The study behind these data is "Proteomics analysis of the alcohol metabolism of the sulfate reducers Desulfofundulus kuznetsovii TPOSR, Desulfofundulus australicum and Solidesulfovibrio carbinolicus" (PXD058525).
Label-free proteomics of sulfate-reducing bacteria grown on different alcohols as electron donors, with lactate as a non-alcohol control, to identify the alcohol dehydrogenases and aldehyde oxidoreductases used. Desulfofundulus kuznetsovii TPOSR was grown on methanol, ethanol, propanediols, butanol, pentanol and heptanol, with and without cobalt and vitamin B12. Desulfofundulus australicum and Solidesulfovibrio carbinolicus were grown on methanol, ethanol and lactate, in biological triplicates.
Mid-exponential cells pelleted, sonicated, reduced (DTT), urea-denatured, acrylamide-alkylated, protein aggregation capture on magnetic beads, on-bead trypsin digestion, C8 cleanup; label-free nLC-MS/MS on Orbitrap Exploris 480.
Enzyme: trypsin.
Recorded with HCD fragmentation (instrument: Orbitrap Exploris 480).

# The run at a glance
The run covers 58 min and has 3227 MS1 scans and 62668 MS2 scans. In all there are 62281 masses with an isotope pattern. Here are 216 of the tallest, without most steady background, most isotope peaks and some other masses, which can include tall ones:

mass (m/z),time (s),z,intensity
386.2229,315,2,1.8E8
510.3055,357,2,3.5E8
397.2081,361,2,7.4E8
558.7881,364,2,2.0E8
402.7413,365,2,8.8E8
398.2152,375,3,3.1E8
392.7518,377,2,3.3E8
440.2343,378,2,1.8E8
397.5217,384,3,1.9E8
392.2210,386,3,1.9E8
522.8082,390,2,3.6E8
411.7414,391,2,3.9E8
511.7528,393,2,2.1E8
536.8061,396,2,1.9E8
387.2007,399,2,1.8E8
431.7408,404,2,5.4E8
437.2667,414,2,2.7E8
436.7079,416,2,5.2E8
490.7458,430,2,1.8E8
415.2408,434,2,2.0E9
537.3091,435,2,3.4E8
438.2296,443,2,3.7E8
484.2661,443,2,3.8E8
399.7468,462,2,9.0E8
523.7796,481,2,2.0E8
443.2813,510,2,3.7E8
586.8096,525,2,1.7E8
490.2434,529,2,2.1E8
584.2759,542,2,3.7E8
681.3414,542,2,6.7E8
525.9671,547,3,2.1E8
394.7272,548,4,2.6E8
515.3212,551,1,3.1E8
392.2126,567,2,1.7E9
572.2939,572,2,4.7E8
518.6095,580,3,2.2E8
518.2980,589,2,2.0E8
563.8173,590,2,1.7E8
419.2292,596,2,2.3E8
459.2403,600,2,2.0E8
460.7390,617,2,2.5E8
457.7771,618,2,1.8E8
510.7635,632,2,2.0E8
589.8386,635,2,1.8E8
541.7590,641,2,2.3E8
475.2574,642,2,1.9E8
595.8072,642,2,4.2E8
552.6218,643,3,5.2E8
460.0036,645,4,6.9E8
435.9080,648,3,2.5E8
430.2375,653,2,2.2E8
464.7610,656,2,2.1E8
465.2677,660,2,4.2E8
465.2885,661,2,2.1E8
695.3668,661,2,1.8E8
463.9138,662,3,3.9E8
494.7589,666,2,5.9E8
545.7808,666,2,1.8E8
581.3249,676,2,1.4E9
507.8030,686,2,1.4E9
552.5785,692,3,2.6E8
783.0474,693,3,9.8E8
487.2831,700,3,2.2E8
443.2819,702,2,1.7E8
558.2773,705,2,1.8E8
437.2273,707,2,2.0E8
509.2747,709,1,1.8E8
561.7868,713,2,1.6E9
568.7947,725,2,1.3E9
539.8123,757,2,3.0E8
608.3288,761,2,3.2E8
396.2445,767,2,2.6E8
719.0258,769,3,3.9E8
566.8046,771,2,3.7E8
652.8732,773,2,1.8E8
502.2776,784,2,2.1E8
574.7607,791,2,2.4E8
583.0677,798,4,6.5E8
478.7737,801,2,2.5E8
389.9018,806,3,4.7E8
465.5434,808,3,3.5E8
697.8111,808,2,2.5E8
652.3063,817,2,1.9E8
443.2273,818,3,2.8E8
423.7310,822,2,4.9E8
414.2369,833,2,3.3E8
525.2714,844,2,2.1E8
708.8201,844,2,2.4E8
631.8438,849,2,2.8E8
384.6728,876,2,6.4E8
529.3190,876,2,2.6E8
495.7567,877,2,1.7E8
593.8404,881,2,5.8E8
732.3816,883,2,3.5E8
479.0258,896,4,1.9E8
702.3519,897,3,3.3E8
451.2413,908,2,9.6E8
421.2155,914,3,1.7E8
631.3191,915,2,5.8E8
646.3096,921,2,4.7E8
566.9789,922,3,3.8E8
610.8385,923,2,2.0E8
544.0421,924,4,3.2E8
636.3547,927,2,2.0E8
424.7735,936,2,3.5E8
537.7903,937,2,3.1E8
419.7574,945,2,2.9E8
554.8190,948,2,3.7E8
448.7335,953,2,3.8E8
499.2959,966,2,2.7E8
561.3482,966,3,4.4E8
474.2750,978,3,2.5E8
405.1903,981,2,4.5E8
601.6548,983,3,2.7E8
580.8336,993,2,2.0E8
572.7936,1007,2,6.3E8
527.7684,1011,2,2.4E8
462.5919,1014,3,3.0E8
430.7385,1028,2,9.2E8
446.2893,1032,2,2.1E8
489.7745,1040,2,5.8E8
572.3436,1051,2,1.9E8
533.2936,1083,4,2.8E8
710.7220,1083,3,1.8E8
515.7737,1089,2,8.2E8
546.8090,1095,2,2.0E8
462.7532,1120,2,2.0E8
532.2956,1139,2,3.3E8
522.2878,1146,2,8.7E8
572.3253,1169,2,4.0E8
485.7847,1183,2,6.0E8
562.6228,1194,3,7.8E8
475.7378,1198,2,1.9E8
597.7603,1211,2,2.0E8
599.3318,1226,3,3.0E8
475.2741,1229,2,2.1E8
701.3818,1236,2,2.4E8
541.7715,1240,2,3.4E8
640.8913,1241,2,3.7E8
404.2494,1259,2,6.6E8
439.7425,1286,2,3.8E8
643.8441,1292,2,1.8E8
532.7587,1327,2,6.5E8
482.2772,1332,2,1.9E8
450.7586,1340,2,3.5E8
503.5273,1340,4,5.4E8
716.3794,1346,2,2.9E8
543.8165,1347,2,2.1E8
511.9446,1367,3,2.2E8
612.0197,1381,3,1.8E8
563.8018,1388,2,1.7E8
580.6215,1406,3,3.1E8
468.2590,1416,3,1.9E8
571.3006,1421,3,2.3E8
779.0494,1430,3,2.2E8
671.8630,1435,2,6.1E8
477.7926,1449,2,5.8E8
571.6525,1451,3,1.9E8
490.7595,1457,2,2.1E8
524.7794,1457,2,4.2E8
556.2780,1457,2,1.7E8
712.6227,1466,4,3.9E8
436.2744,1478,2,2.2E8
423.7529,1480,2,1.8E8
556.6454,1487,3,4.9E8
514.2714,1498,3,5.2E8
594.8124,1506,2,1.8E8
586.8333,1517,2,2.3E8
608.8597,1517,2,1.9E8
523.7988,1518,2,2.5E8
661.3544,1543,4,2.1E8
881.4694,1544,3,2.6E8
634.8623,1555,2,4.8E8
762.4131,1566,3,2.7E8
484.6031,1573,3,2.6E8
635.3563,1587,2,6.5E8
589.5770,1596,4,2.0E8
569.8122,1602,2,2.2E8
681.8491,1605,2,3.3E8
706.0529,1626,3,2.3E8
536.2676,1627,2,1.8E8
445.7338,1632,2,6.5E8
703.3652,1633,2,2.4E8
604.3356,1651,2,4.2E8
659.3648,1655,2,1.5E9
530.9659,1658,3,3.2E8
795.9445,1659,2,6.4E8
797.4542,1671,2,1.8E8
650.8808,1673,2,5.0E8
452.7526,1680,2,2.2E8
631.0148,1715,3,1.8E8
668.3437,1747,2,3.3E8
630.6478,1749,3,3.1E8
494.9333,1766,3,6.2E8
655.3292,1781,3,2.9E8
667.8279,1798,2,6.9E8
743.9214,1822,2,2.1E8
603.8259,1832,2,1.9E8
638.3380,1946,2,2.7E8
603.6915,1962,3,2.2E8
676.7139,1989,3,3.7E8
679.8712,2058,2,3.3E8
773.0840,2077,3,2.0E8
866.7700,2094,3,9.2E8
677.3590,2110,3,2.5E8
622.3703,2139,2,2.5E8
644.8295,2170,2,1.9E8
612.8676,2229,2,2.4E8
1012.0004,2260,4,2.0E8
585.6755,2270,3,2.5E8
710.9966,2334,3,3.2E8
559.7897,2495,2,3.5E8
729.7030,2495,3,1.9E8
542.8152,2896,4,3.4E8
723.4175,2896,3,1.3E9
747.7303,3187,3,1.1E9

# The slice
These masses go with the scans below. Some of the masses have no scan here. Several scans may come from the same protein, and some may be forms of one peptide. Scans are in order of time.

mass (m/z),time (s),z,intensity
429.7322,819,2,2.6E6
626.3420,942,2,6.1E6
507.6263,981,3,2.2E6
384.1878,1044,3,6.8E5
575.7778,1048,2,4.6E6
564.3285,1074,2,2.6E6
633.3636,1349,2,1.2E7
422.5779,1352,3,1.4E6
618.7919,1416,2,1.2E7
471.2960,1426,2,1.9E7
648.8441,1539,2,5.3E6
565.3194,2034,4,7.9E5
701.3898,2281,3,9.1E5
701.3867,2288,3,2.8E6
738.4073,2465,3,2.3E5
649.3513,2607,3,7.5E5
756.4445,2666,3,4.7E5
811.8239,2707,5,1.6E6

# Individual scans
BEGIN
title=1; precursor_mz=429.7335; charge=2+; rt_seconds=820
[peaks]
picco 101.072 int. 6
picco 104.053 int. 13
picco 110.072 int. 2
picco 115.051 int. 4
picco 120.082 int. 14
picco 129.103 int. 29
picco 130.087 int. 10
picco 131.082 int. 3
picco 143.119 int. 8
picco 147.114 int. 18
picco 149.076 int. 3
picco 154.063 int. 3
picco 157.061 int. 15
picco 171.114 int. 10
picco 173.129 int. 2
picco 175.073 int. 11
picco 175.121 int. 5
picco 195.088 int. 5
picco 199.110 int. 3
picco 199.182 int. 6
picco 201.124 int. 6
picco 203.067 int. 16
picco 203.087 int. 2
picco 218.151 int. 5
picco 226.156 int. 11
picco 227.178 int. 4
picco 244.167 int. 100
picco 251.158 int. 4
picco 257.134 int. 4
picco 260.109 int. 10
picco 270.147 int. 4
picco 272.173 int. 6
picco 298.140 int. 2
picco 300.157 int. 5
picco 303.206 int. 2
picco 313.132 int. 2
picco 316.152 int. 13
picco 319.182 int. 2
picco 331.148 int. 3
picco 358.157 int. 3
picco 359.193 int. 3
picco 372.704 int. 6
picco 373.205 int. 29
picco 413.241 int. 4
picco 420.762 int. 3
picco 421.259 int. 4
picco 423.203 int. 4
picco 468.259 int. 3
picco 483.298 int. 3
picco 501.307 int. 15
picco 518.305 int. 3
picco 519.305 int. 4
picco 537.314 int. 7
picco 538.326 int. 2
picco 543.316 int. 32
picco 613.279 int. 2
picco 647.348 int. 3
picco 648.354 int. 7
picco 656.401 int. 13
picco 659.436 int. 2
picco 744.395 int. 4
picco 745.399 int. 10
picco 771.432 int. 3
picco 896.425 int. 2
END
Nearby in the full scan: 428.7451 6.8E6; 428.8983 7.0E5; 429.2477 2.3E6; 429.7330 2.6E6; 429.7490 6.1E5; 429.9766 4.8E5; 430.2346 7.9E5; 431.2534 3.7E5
Top hit: SDILADPK - confident
Source protein: Lactate utilization protein (C3Y92_12615, A0A4V0YQZ5, Solidesulfovibrio carbinolicus)
Labelled peaks: 129.103 (y1-H2O); 130.087 (y1-NH3); 147.114 (y1); 175.073 (a2); 199.182 (internal-IL-CO); 203.067 (b2); 226.156 (y2-H2O); 227.178 (internal-IL); 244.167 (y2); 298.140 (b3-H2O); 300.157 (internal-LAD); 316.152 (b3); 359.193 (y3); 413.241 (internal-DILA); 543.316 (y5); 656.401 (y6); 771.432 (y7)

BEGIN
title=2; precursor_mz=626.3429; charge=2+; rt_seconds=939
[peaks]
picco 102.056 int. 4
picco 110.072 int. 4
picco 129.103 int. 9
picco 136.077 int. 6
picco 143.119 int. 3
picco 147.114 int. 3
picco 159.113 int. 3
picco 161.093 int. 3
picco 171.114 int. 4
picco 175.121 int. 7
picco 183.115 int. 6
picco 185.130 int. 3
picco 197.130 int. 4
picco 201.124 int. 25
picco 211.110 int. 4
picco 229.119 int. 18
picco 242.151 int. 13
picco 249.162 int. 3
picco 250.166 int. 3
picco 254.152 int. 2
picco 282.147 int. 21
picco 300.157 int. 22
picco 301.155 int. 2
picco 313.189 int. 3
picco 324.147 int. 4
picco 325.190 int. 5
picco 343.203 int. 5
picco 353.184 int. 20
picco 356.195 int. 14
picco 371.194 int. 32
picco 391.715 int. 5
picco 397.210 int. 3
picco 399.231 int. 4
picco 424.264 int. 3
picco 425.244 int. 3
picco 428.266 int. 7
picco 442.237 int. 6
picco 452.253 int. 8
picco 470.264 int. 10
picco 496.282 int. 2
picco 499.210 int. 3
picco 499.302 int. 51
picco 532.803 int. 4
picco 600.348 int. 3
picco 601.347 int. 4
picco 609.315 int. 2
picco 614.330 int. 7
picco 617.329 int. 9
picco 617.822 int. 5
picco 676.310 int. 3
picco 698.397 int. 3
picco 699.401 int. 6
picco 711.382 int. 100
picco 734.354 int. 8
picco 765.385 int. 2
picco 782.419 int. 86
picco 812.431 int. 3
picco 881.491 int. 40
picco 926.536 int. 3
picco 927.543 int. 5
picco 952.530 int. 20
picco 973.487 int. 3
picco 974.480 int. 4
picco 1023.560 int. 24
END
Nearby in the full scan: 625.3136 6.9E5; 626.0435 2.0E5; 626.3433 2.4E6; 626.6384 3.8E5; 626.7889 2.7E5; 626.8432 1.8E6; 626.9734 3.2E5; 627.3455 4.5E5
Top hit: EVAAVAPDAPVGR - confident
Source protein: Lactate utilization protein (C3Y92_12615, A0A4V0YQZ5, Solidesulfovibrio carbinolicus)
Labelled peaks: 102.056 (a1); 143.119 (internal-VA-CO); 171.114 (internal-VA); 175.121 (y1); 197.130 (internal-PV); 201.124 (a2); 211.110 (b2-H2O); 229.119 (b2); 242.151 (internal-VAA); 254.152 (internal-PVG); 282.147 (b3-H2O); 300.157 (b3); 313.189 (internal-AAVA); 325.190 (internal-APVG); 343.203 (a4); 353.184 (b4-H2O); 356.195 (y7^2+); 371.194 (b4); 391.715 (y8^2+); 428.266 (y4); 452.253 (b5-H2O); 470.264 (b5); 499.302 (y5); 614.330 (y6); 711.382 (y7); 782.419 (y8); 881.491 (y9); 952.530 (y10); 1023.560 (y11)

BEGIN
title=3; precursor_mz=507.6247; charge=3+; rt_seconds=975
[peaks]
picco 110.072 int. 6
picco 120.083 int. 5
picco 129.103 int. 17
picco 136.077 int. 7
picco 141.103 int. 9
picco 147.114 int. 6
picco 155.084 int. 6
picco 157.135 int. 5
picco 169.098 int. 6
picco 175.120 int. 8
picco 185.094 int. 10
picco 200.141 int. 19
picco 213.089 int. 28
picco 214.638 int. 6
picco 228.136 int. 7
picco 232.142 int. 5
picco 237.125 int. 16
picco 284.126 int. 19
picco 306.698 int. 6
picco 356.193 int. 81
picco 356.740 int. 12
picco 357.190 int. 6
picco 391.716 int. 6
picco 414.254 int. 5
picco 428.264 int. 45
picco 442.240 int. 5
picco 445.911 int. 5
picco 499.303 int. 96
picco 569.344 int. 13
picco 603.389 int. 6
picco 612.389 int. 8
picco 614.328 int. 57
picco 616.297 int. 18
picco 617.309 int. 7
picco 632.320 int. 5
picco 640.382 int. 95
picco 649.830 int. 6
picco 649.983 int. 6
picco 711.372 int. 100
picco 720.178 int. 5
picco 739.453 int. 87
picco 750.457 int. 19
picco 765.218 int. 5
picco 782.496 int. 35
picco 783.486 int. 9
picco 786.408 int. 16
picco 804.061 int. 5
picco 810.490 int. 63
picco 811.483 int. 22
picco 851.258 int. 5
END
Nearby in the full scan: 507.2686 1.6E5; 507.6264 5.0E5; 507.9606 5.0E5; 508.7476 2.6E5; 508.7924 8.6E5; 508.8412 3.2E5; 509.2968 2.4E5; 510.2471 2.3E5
Compared with scan 2, this peptide measures about 269.18 Da heavier. Shared peaks include scan 2's y1, y4, y5, y6, y7^2+ and y8^2+. Moved by the same mass: that scan's b3 to 569.344 (b5 here), b4 to 640.382 (b6 here), b5 to 739.453 (b7 here).
Top hit: LREVAAVAPDAPVGR - confident
Source protein: Lactate utilization protein (C3Y92_12615, A0A4V0YQZ5, Solidesulfovibrio carbinolicus)
Labelled peaks: 141.103 (internal-AP-CO); 169.098 (internal-AP); 175.120 (y1); 185.094 (internal-PD-CO); 213.089 (internal-PD); 214.638 (y4^2+); 232.142 (y2); 284.126 (internal-APD); 356.193 (y7^2+); 391.716 (y8^2+); 428.264 (y4); 499.303 (y5); 569.344 (b5); 612.389 (a6); 614.328 (y6); 640.382 (b6); 739.453 (b7); 782.496 (a8); 810.490 (b8)

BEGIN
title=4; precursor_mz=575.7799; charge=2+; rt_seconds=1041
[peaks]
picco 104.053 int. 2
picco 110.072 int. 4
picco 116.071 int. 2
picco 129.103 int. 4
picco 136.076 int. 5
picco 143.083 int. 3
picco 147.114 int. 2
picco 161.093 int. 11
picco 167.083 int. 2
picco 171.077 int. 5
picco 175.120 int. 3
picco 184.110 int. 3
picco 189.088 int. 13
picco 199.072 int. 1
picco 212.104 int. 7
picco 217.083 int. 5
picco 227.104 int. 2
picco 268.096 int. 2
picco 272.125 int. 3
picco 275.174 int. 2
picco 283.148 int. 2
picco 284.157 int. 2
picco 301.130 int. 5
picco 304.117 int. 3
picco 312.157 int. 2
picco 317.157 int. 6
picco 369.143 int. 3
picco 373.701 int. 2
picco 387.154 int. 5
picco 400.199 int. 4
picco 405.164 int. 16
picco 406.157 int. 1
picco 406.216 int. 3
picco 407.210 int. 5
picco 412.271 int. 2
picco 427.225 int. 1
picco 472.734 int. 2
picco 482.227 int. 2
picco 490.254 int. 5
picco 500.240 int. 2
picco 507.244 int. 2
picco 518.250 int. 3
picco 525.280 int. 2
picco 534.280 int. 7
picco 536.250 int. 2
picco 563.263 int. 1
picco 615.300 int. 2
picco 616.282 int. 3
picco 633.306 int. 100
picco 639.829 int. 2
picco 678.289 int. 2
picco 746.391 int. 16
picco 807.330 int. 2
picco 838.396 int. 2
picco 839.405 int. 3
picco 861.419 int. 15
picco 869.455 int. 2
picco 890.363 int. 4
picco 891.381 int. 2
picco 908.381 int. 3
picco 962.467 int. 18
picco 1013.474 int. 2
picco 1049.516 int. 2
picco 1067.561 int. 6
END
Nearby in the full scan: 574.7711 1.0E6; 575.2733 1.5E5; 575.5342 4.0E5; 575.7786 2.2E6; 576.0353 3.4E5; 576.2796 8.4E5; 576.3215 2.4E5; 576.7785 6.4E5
Top hit: TSTDIPEMTR - confident
Source protein: Lactate utilization protein (C3Y92_12615, A0A4V0YQZ5, Solidesulfovibrio carbinolicus)
Labelled peaks: 104.053 (immonium M); 161.093 (a2); 171.077 (b2-H2O); 175.120 (y1); 189.088 (b2); 199.072 (internal-TD-H2O); 217.083 (internal-TD); 227.104 (internal-PE); 272.125 (b3-H2O); 304.117 (internal-STD); 317.157 (y5^2+); 373.701 (y6^2+); 387.154 (b4-H2O); 405.164 (b4); 407.210 (y3); 427.225 (internal-TDIP); 472.734 (y8-H2O^2+); 490.254 (a5); 500.240 (b5-H2O); 518.250 (b5); 536.250 (y4); 615.300 (b6); 616.282 (y5-NH3); 633.306 (y5); 746.391 (y6); 861.419 (y7); 962.467 (y8)

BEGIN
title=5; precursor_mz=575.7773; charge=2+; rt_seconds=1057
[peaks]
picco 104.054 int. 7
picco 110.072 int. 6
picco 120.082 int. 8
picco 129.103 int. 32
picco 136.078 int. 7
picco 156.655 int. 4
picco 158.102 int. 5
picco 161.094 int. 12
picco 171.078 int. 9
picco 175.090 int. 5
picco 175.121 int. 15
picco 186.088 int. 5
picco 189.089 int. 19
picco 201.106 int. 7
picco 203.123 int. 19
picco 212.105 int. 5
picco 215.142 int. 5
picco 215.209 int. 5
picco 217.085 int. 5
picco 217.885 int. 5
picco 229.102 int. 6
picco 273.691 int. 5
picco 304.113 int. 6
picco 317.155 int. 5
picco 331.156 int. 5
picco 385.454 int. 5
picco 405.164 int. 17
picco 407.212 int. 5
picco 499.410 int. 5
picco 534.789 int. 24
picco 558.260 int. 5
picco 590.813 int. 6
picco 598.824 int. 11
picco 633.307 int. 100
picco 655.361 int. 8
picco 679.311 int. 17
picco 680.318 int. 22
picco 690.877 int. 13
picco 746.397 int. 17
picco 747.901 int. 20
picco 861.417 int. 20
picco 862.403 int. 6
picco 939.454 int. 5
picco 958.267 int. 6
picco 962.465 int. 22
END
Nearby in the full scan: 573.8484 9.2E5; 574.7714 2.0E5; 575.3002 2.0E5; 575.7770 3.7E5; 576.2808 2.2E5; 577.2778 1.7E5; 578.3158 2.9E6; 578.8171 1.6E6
The same precursor as scan 4 and at about the same time. The peaks in common include that scan's b4, y1, y3, y5, y5^2+, y6, y7 and y8.
Top hit: TSTDIPEMTR - confident
Source protein: Lactate utilization protein (C3Y92_12615, A0A4V0YQZ5, Solidesulfovibrio carbinolicus)
Labelled peaks: 104.054 (immonium M); 161.094 (a2); 171.078 (b2-H2O); 175.121 (y1); 189.089 (b2); 217.085 (internal-TD); 317.155 (y5^2+); 405.164 (b4); 407.212 (y3); 633.307 (y5); 746.397 (y6); 861.417 (y7); 962.465 (y8)

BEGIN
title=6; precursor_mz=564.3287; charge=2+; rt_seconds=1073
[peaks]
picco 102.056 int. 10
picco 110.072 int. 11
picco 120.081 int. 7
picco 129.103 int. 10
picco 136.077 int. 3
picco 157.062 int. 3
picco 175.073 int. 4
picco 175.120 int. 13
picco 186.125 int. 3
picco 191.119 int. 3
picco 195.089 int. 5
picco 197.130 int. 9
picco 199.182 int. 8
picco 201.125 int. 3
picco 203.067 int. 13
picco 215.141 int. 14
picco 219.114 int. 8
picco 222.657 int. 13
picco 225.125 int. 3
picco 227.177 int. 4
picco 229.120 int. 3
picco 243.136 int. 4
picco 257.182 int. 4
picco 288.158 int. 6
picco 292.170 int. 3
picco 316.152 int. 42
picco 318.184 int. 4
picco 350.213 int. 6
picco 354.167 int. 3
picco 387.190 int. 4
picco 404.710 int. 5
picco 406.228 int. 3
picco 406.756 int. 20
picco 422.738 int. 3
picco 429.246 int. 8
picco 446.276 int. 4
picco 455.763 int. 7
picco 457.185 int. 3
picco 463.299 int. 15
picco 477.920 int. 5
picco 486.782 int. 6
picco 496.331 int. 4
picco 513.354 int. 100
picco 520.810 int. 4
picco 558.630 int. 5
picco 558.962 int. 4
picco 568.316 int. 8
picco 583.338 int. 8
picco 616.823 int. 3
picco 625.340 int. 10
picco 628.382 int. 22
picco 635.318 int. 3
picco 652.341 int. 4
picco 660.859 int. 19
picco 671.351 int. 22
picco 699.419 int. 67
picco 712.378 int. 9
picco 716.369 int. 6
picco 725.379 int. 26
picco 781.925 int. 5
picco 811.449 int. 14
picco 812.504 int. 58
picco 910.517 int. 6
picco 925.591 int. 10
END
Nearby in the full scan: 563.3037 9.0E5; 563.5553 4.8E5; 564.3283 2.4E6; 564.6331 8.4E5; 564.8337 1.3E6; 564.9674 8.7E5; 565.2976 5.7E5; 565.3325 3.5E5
Relative to scan 1, the neutral mass is about 269.19 Da heavier. The peaks in common include scan 1's b2 and b3. Moved by the same mass: scan 1's y2 to 513.354 (y4 here), y3 to 628.382 (y5 here), y5 to 812.504 (y7 here), y6 to 925.591 (y8 here).
Top hit: SDILADPKLR - confident
Source protein: Lactate utilization protein (C3Y92_12615, A0A4V0YQZ5, Solidesulfovibrio carbinolicus)
Labelled peaks: 175.073 (a2); 175.120 (y1); 199.182 (internal-IL-CO); 201.125 (internal-DI-CO); 203.067 (b2); 227.177 (internal-IL); 229.120 (internal-DI); 288.158 (a3); 316.152 (b3); 350.213 (y6^2+); 406.756 (y7^2+); 463.299 (y8^2+); 496.331 (y4-NH3); 513.354 (y4); 520.810 (y9^2+); 628.382 (y5); 699.419 (y6); 812.504 (y7); 925.591 (y8)

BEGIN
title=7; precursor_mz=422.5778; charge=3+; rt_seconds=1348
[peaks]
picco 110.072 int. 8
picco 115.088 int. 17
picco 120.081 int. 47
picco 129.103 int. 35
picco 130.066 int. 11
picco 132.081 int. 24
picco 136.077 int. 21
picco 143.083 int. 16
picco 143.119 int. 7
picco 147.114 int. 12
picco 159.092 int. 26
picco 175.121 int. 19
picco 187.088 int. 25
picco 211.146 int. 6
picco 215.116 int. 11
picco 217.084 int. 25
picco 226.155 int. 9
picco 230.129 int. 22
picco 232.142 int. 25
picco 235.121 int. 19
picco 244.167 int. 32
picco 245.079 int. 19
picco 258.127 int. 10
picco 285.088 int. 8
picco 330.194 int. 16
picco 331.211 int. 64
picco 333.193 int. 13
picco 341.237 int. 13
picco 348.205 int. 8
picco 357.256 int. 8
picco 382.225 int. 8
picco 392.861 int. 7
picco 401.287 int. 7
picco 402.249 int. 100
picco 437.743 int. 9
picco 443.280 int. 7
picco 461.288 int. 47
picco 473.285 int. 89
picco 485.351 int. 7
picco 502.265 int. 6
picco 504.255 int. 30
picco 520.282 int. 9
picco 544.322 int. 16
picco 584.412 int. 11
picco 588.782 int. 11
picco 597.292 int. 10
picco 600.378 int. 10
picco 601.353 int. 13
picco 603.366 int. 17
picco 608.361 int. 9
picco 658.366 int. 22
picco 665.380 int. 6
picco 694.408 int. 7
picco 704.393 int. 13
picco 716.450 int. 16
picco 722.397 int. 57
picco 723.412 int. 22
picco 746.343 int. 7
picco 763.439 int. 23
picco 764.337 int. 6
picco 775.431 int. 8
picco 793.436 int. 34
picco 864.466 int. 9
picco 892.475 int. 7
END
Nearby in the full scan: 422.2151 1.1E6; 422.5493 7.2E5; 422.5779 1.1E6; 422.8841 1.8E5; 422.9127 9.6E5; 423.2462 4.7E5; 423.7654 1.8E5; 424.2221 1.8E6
Top hit: HPLLFGGAAAVGR - confident
Source protein: Lactate utilization protein (C3Y92_12615, A0A4V0YQZ5, Solidesulfovibrio carbinolicus)
Labelled peaks: 110.072 (immonium H); 115.088 (internal-AA-CO); 120.081 (immonium F); 143.083 (internal-AA); 175.121 (y1); 211.146 (internal-PL); 215.116 (y2-NH3); 232.142 (y2); 235.121 (b2); 330.194 (b3-H2O); 331.211 (y3); 333.193 (b6^2+); 348.205 (b3); 402.249 (y4); 443.280 (b4-H2O); 461.288 (b4); 473.285 (y5); 544.322 (y6); 601.353 (y7); 608.361 (b5); 658.366 (y8); 665.380 (b6); 694.408 (a7); 704.393 (b7-H2O); 722.397 (b7); 775.431 (b8-H2O); 793.436 (b8); 864.466 (b9)

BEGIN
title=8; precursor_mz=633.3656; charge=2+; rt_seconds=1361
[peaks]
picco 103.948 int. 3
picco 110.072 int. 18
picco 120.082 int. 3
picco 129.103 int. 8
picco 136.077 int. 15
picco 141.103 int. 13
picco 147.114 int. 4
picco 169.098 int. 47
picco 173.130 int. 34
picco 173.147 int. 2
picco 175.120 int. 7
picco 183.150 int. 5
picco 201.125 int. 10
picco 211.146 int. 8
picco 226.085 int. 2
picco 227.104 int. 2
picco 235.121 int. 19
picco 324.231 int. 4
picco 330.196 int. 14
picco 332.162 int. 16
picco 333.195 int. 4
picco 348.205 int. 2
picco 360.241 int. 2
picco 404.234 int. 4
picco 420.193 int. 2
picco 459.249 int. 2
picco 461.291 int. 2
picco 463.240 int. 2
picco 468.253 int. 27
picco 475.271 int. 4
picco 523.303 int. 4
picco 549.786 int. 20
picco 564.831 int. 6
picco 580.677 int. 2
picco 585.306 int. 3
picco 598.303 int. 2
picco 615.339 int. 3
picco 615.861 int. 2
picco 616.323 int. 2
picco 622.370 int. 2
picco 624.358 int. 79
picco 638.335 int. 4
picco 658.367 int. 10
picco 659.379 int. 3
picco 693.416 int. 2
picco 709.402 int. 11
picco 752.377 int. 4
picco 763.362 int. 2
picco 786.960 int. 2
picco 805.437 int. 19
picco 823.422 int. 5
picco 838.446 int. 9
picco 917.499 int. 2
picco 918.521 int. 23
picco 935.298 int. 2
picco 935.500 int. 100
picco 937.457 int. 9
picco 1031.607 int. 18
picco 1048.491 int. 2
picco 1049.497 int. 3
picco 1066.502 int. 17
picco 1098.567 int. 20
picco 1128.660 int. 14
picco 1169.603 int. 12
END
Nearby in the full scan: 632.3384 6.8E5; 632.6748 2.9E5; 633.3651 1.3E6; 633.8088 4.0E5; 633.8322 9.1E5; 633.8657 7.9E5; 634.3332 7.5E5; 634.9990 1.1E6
The same neutral mass as scan 7, at another charge and at about the same time. Recurring here: that scan's b2, b3, b4, b6^2+, y1 and y8.
Top hit: HPLLFGGAAAVGR - confident
Source protein: Lactate utilization protein (C3Y92_12615, A0A4V0YQZ5, Solidesulfovibrio carbinolicus)
Labelled peaks: 110.072 (immonium H); 120.082 (immonium F); 175.120 (y1); 183.150 (internal-PL-CO); 211.146 (internal-PL); 235.121 (b2); 324.231 (internal-PLL); 330.196 (b3-H2O); 333.195 (b6^2+); 348.205 (b3); 461.291 (b4); 564.831 (y12^2+); 624.358 (precursor-H2O^2+); 658.367 (y8); 805.437 (y9); 917.499 (b10-H2O); 918.521 (y10); 1031.607 (y11); 1128.660 (y12)
Apparently also in the isolation window: SIENANYAAWK (2+, m/z 633.81): 147.114 (y1); 201.125 (b2); 404.234 (y3); 475.271 (y4); 638.335 (y5); 752.377 (y6); 937.457 (y8); 1066.502 (y9)

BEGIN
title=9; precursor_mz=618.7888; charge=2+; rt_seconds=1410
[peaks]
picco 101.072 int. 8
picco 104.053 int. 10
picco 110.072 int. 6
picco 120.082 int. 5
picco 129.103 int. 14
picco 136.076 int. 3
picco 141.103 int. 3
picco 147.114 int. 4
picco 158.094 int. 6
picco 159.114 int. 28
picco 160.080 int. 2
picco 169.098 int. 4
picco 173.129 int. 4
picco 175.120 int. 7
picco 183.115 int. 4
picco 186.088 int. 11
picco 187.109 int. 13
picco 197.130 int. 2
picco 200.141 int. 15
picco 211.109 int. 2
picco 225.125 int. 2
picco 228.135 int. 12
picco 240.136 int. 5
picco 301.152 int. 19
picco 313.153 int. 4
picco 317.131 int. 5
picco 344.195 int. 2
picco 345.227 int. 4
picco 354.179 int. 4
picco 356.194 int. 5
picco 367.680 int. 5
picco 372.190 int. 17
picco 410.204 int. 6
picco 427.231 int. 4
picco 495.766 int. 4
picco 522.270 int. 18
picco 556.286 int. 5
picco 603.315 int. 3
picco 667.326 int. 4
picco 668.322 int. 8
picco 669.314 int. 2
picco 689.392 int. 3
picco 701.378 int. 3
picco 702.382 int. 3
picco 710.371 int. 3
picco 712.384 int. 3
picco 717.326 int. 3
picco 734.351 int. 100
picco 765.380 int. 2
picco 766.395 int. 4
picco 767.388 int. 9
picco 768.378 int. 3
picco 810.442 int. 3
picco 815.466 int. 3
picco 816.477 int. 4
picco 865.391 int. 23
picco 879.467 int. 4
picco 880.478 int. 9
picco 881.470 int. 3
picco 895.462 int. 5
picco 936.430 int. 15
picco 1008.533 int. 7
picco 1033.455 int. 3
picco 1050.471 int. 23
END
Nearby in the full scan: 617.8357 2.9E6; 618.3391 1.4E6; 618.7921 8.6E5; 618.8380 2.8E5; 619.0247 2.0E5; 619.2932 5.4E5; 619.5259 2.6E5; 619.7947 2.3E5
Top hit: SVNAMPDFAER - confident
Source protein: Lactate utilization protein (C3Y92_12615, A0A4V0YQZ5, Solidesulfovibrio carbinolicus)
Labelled peaks: 104.053 (immonium M); 120.082 (immonium F); 158.094 (y1-NH3); 159.114 (a2); 169.098 (b2-H2O); 175.120 (y1); 186.088 (internal-NA); 187.109 (b2); 301.152 (b3); 317.131 (internal-NAM); 344.195 (a4); 354.179 (b4-H2O); 367.680 (y6^2+); 372.190 (b4); 522.270 (y4); 717.326 (y6-NH3); 734.351 (y6); 865.391 (y7); 936.430 (y8); 1033.455 (y9-NH3); 1050.471 (y9)

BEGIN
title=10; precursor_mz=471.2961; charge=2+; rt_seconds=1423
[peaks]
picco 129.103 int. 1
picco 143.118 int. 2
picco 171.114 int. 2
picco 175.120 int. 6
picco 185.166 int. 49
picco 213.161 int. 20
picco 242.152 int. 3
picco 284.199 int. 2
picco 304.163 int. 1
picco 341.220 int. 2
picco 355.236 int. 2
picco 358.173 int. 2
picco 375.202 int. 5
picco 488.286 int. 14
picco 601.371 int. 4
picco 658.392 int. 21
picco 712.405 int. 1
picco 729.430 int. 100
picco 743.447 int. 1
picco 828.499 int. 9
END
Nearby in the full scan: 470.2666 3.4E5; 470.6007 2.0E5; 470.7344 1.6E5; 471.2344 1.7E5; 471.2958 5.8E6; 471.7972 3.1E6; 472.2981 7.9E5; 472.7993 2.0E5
Top hit: LVAGILAER - confident
Source protein: Lactate utilization protein (C3Y92_12615, A0A4V0YQZ5, Solidesulfovibrio carbinolicus)
Labelled peaks: 143.118 (internal-VA-CO); 171.114 (internal-VA); 175.120 (y1); 185.166 (a2); 213.161 (b2); 242.152 (internal-AGI); 284.199 (b3); 304.163 (y2); 341.220 (b4); 355.236 (internal-AGIL); 358.173 (y3-NH3); 375.202 (y3); 488.286 (y4); 601.371 (y5); 658.392 (y6); 712.405 (y7-NH3); 729.430 (y7); 828.499 (y8)

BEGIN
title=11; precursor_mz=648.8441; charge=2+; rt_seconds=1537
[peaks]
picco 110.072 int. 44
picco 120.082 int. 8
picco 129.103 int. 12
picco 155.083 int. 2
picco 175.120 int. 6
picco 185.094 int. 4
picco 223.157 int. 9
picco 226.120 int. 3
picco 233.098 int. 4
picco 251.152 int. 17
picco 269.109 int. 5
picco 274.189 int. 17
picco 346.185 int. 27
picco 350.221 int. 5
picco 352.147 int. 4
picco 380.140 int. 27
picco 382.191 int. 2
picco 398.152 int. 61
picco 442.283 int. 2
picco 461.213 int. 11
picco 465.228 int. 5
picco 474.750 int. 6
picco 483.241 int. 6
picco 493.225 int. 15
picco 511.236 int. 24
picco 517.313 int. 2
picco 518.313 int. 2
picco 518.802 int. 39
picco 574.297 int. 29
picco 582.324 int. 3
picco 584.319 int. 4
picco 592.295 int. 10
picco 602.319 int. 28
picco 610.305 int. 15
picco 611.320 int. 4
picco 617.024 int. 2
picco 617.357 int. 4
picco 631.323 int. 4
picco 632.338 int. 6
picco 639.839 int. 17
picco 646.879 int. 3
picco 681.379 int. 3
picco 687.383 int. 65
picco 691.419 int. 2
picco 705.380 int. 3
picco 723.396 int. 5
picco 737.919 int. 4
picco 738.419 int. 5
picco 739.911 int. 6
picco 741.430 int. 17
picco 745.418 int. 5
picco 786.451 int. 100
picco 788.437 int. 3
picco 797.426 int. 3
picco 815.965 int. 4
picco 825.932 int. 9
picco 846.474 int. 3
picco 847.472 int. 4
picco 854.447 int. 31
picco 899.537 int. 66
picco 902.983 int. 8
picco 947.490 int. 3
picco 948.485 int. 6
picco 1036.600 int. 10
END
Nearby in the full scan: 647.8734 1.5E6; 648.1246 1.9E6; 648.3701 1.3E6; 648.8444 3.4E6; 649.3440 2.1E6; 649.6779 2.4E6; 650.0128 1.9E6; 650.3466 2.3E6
Top hit: EMHLVILDNGR - confident
Source protein: Lactate utilization protein (C3Y92_12615, A0A4V0YQZ5, Solidesulfovibrio carbinolicus)
Labelled peaks: 110.072 (immonium H); 175.120 (y1); 223.157 (internal-HL-CO); 233.098 (a2); 251.152 (internal-HL); 269.109 (internal-MH); 346.185 (y3); 350.221 (internal-HLV); 380.140 (b3-H2O); 382.191 (internal-MHL); 398.152 (b3); 461.213 (y4); 483.241 (a4); 493.225 (b4-H2O); 511.236 (b4); 518.802 (y9^2+); 574.297 (y5); 584.319 (y10^2+); 592.295 (b5-H2O); 610.305 (b5); 639.839 (precursor-H2O^2+); 687.383 (y6); 705.380 (b6-H2O); 723.396 (b6); 786.451 (y7); 899.537 (y8); 1036.600 (y9)

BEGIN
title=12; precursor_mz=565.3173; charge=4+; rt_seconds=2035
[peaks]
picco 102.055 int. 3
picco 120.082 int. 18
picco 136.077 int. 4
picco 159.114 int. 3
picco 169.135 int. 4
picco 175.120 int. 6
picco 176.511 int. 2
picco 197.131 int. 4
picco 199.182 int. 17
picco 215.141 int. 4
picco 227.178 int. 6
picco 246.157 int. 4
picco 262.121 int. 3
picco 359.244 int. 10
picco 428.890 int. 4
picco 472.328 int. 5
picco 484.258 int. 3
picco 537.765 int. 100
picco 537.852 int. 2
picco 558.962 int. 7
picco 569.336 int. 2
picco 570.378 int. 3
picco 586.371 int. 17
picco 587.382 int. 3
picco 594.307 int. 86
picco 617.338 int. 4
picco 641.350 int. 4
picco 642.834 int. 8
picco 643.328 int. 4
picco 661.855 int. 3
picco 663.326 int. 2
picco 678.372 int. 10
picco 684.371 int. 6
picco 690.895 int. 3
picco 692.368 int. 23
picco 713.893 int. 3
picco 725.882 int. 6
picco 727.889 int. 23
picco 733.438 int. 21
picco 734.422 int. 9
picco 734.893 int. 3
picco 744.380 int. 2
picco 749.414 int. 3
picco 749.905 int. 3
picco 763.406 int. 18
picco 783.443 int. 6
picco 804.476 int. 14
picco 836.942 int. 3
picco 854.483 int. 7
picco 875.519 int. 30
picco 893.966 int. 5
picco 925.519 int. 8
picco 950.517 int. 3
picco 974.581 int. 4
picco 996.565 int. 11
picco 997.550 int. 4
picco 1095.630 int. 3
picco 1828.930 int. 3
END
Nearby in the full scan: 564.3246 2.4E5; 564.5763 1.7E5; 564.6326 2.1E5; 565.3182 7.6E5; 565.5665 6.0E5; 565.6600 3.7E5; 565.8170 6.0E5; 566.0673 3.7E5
Top hit: RRVSETETDLPVAAFNLLAR - confident
Source protein: Lactate utilization protein (C3Y92_12615, A0A4V0YQZ5, Solidesulfovibrio carbinolicus)
Labelled peaks: 102.055 (immonium E); 120.082 (immonium F); 169.135 (internal-PV-CO); 175.120 (y1); 197.131 (internal-PV); 246.157 (y2); 262.121 (internal-FN); 359.244 (y3); 428.890 (b11^3+); 472.328 (y4); 537.765 (b9^2+); 586.371 (y5); 594.307 (b10^2+); 642.834 (b11^2+); 692.368 (b12^2+); 727.889 (b13^2+); 733.438 (y6); 763.406 (b14^2+); 804.476 (y7); 836.942 (b15^2+); 875.519 (y8); 893.966 (b16^2+); 974.581 (y9)
Apparently also in the isolation window: ILSVGEVAAAVTVEAHK (3+, m/z 565.32): 227.178 (b2); 484.258 (y4); 684.371 (y6); 783.443 (y7); 854.483 (y8); 925.519 (y9)

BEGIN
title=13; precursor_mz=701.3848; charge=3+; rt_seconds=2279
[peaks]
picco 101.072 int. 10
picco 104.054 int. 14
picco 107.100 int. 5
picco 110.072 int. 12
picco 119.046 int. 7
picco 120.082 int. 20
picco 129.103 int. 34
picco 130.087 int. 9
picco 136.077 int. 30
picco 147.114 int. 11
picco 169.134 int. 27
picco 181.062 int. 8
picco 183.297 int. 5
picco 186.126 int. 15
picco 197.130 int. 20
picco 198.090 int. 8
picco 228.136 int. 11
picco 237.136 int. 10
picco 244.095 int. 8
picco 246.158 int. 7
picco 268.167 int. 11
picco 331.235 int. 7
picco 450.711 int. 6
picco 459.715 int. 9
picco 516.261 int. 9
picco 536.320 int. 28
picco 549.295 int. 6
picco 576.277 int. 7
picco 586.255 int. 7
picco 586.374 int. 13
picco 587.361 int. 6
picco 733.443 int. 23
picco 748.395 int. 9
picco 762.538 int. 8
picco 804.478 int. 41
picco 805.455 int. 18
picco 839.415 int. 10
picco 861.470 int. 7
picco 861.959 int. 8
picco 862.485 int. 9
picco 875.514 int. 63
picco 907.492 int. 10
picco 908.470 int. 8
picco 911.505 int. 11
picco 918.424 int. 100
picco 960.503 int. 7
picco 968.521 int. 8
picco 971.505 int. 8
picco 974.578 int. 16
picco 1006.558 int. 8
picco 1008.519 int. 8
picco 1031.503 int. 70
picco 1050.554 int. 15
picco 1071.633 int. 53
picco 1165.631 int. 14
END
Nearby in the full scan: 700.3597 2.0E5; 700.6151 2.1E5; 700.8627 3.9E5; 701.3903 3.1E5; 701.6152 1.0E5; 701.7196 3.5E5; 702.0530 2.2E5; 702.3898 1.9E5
Against scan 12, this peptide measures about 156.11 Da lighter. The peaks in common include that scan's y2, y5, y6, y7, y8 and y9. Shifted by that mass, divided by the ion's charge: that scan's b9^2+ to 459.715 (b8^2+ here), b10^2+ to 516.261 (b9^2+ here).
Top hit: RVSETETDLPVAAFNLLAR - fairly confident
Source protein: Lactate utilization protein (C3Y92_12615, A0A4V0YQZ5, Solidesulfovibrio carbinolicus)
Labelled peaks: 120.082 (immonium F); 169.134 (internal-PV-CO); 197.130 (internal-PV); 228.136 (internal-NL); 246.158 (y2); 268.167 (internal-PVA); 450.711 (b8-H2O^2+); 459.715 (b8^2+); 516.261 (b9^2+); 536.320 (y10^2+); 586.374 (y5); 733.443 (y6); 804.478 (y7); 875.514 (y8); 918.424 (b8); 974.578 (y9); 1031.503 (b9); 1071.633 (y10)

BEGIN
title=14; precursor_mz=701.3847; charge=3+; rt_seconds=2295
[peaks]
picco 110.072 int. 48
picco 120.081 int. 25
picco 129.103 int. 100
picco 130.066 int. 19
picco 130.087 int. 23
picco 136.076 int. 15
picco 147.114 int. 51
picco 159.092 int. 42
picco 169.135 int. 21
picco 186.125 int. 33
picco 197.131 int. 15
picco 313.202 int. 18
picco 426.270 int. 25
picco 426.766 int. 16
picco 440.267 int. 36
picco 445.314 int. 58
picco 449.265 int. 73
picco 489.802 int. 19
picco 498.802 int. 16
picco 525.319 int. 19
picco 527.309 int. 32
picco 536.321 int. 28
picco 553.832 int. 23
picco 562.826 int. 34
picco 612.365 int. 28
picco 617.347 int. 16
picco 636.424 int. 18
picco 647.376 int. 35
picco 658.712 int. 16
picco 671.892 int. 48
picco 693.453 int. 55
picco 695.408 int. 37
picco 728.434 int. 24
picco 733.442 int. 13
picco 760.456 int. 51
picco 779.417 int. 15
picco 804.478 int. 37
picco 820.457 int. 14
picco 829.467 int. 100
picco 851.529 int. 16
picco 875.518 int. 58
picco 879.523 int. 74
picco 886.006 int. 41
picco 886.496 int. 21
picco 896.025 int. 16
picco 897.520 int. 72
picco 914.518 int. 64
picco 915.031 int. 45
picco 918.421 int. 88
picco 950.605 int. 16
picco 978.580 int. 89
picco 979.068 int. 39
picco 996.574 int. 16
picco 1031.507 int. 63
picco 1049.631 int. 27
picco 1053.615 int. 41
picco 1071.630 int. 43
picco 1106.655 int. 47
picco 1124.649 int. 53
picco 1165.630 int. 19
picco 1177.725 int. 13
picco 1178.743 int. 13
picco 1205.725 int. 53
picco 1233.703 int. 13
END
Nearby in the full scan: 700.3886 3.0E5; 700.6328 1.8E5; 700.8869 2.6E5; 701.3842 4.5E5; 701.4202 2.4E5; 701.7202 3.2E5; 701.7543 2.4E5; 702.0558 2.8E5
Same precursor as scan 13 and at about the same time. Recurring here: scan 13's b8, b9, y6, y7, y8, y10 and y10^2+.
Top hit: RVSETETDLPVAAFNLLAR - fairly confident
Source protein: Lactate utilization protein (C3Y92_12615, A0A4V0YQZ5, Solidesulfovibrio carbinolicus)
Labelled peaks: 120.081 (immonium F); 536.321 (y10^2+); 733.442 (y6); 804.478 (y7); 875.518 (y8); 918.421 (b8); 1031.507 (b9); 1071.630 (y10)

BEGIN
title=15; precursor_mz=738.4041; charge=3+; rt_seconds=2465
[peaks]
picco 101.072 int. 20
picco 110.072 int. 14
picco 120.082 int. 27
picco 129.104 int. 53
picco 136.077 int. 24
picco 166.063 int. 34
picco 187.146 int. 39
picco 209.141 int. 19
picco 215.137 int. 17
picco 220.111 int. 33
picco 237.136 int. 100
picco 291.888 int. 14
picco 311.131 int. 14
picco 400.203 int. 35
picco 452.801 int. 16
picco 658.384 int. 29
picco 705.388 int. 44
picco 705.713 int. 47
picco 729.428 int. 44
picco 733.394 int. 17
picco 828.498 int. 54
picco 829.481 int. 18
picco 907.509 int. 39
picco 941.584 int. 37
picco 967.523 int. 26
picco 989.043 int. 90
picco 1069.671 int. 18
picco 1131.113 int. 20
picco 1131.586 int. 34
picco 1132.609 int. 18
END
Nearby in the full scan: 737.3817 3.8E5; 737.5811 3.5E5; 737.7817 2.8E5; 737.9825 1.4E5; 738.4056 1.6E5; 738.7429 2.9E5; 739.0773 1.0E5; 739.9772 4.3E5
Against scan 10, the neutral mass is about 1271.61 Da heavier. Shared peaks include that scan's y6, y7 and y8.
Top hit: VHYAETAETAAKLVAGILAER - fairly confident
Source protein: Lactate utilization protein (C3Y92_12615, A0A4V0YQZ5, Solidesulfovibrio carbinolicus)
Labelled peaks: 110.072 (immonium H); 136.077 (immonium Y); 209.141 (a2); 237.136 (b2); 400.203 (b3); 658.384 (y6); 705.388 (y20^3+); 729.428 (y7); 828.498 (y8); 907.509 (y18^2+); 941.584 (y9); 989.043 (y19^2+); 1069.671 (y10)

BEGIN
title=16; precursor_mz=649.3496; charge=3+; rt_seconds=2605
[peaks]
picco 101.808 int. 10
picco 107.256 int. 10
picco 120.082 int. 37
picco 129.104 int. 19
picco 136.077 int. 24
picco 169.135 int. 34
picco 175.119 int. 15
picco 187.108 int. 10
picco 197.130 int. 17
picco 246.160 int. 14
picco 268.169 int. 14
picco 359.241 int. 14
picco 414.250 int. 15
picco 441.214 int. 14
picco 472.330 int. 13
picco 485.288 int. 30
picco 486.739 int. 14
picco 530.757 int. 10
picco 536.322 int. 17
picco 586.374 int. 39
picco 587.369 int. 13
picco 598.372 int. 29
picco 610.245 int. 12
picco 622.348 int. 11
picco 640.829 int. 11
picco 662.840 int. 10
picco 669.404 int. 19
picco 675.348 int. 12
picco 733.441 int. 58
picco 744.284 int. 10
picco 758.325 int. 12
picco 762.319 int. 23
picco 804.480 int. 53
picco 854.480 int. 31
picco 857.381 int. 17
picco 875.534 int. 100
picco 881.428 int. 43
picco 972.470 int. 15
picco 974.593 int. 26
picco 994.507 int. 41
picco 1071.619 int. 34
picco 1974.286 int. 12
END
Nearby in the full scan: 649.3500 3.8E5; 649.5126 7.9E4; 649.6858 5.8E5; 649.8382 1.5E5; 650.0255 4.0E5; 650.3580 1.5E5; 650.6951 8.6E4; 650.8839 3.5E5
Against scan 14, this peptide measures about 156.11 Da lighter. Recurring here: scan 14's y6, y7, y8, y10 and y10^2+. Moved by the same mass: that scan's b8 to 762.319 (b7 here).
Top hit: VSETETDLPVAAFNLLAR - confident
Source protein: Lactate utilization protein (C3Y92_12615, A0A4V0YQZ5, Solidesulfovibrio carbinolicus)
Labelled peaks: 120.082 (immonium F); 169.135 (internal-PV-CO); 175.119 (y1); 187.108 (b2); 197.130 (internal-PV); 246.160 (y2); 268.169 (internal-PVA); 359.241 (y3); 472.330 (y4); 536.322 (y10^2+); 586.374 (y5); 733.441 (y6); 762.319 (b7); 804.480 (y7); 857.381 (b8-H2O); 875.534 (y8); 972.470 (b9); 974.593 (y9); 1071.619 (y10)
Apparently also in the isolation window: MEHALLDALVGQALAAAPR (3+, m/z 649.69): 414.250 (y4); 485.288 (y5); 598.372 (y6); 669.404 (y7); 881.428 (b8); 994.507 (b9)

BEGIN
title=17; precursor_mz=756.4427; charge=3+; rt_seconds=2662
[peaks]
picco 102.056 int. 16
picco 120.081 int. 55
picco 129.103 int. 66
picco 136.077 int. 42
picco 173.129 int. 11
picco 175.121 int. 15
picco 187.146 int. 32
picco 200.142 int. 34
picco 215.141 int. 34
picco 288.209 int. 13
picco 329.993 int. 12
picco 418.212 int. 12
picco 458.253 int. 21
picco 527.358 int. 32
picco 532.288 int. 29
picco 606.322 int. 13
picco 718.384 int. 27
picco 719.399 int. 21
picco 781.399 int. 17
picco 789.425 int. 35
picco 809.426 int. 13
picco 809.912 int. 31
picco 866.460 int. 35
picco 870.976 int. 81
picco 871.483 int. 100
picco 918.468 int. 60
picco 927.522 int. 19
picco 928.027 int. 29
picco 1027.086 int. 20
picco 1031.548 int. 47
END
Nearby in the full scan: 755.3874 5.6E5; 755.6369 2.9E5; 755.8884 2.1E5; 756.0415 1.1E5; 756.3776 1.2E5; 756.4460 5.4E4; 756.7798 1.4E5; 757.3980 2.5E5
Top hit: TLAKLPELLEKLEASVTAAGGR - fairly confident
Source protein: Lactate utilization protein (C3Y92_12615, A0A4V0YQZ5, Solidesulfovibrio carbinolicus)
Labelled peaks: 102.056 (immonium E); 175.121 (y1); 187.146 (a2); 200.142 (internal-AK); 215.141 (b2); 527.358 (b5); 532.288 (y6); 718.384 (y8); 789.425 (y9); 870.976 (y17^2+); 871.483 (y17^2+ 13C); 918.468 (y10); 927.522 (y18^2+); 928.027 (y18^2+ 13C); 1027.086 (y20^2+); 1031.548 (y11)

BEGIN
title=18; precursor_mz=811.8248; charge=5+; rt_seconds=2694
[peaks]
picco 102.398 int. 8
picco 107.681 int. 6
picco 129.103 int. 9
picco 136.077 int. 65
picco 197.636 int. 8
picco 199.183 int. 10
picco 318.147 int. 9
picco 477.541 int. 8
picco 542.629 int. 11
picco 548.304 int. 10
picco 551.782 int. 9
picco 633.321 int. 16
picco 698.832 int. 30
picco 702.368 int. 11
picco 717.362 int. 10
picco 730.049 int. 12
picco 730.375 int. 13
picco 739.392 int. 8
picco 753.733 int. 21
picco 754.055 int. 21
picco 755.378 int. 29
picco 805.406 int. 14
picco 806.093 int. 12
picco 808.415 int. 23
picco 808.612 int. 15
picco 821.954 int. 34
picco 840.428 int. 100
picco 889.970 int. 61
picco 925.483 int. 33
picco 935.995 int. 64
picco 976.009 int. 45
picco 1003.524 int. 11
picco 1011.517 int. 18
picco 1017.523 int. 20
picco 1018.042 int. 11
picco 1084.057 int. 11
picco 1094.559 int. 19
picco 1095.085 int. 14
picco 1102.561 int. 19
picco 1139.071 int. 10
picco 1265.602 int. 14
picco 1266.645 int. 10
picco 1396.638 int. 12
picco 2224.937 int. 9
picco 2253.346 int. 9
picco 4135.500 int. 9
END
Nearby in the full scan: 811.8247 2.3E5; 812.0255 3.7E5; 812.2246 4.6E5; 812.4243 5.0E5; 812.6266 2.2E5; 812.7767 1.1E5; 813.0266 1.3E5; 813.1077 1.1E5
Top hit: unassigned

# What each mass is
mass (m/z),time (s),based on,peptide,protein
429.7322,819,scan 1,SDILADPK,Lactate utilization protein (A0A4V0YQZ5)
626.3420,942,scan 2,EVAAVAPDAPVGR,Lactate utilization protein (A0A4V0YQZ5)
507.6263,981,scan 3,LREVAAVAPDAPVGR,Lactate utilization protein (A0A4V0YQZ5)
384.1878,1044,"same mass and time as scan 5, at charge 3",TSTDIPEMTR,Lactate utilization protein (A0A4V0YQZ5)
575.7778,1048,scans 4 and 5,TSTDIPEMTR,Lactate utilization protein (A0A4V0YQZ5)
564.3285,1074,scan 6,SDILADPKLR,Lactate utilization protein (A0A4V0YQZ5)
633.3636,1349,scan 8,HPLLFGGAAAVGR,Lactate utilization protein (A0A4V0YQZ5)
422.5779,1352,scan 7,HPLLFGGAAAVGR,Lactate utilization protein (A0A4V0YQZ5)
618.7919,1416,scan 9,SVNAMPDFAER,Lactate utilization protein (A0A4V0YQZ5)
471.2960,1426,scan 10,LVAGILAER,Lactate utilization protein (A0A4V0YQZ5)
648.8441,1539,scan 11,EMHLVILDNGR,Lactate utilization protein (A0A4V0YQZ5)
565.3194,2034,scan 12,RRVSETETDLPVAAFNLLAR,Lactate utilization protein (A0A4V0YQZ5)
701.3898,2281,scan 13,RVSETETDLPVAAFNLLAR,Lactate utilization protein (A0A4V0YQZ5)
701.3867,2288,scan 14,RVSETETDLPVAAFNLLAR,Lactate utilization protein (A0A4V0YQZ5)
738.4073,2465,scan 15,VHYAETAETAAKLVAGILAER,Lactate utilization protein (A0A4V0YQZ5)
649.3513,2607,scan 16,VSETETDLPVAAFNLLAR,Lactate utilization protein (A0A4V0YQZ5)
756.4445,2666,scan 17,TLAKLPELLEKLEASVTAAGGR,Lactate utilization protein (A0A4V0YQZ5)
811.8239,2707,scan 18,not assigned,-

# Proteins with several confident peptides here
- Scans 1, 2, 3, 4, 5, 6, 7, 8, 9, 10, 11, 12, 13, 14, 15, 16 and 17: 14 peptides of Lactate utilization protein (C3Y92_12615, A0A4V0YQZ5, Solidesulfovibrio carbinolicus). These scans cover residues 39-49, 60-102, 174-183, 285-305, 385-417 and 423-437 of its 470 residues.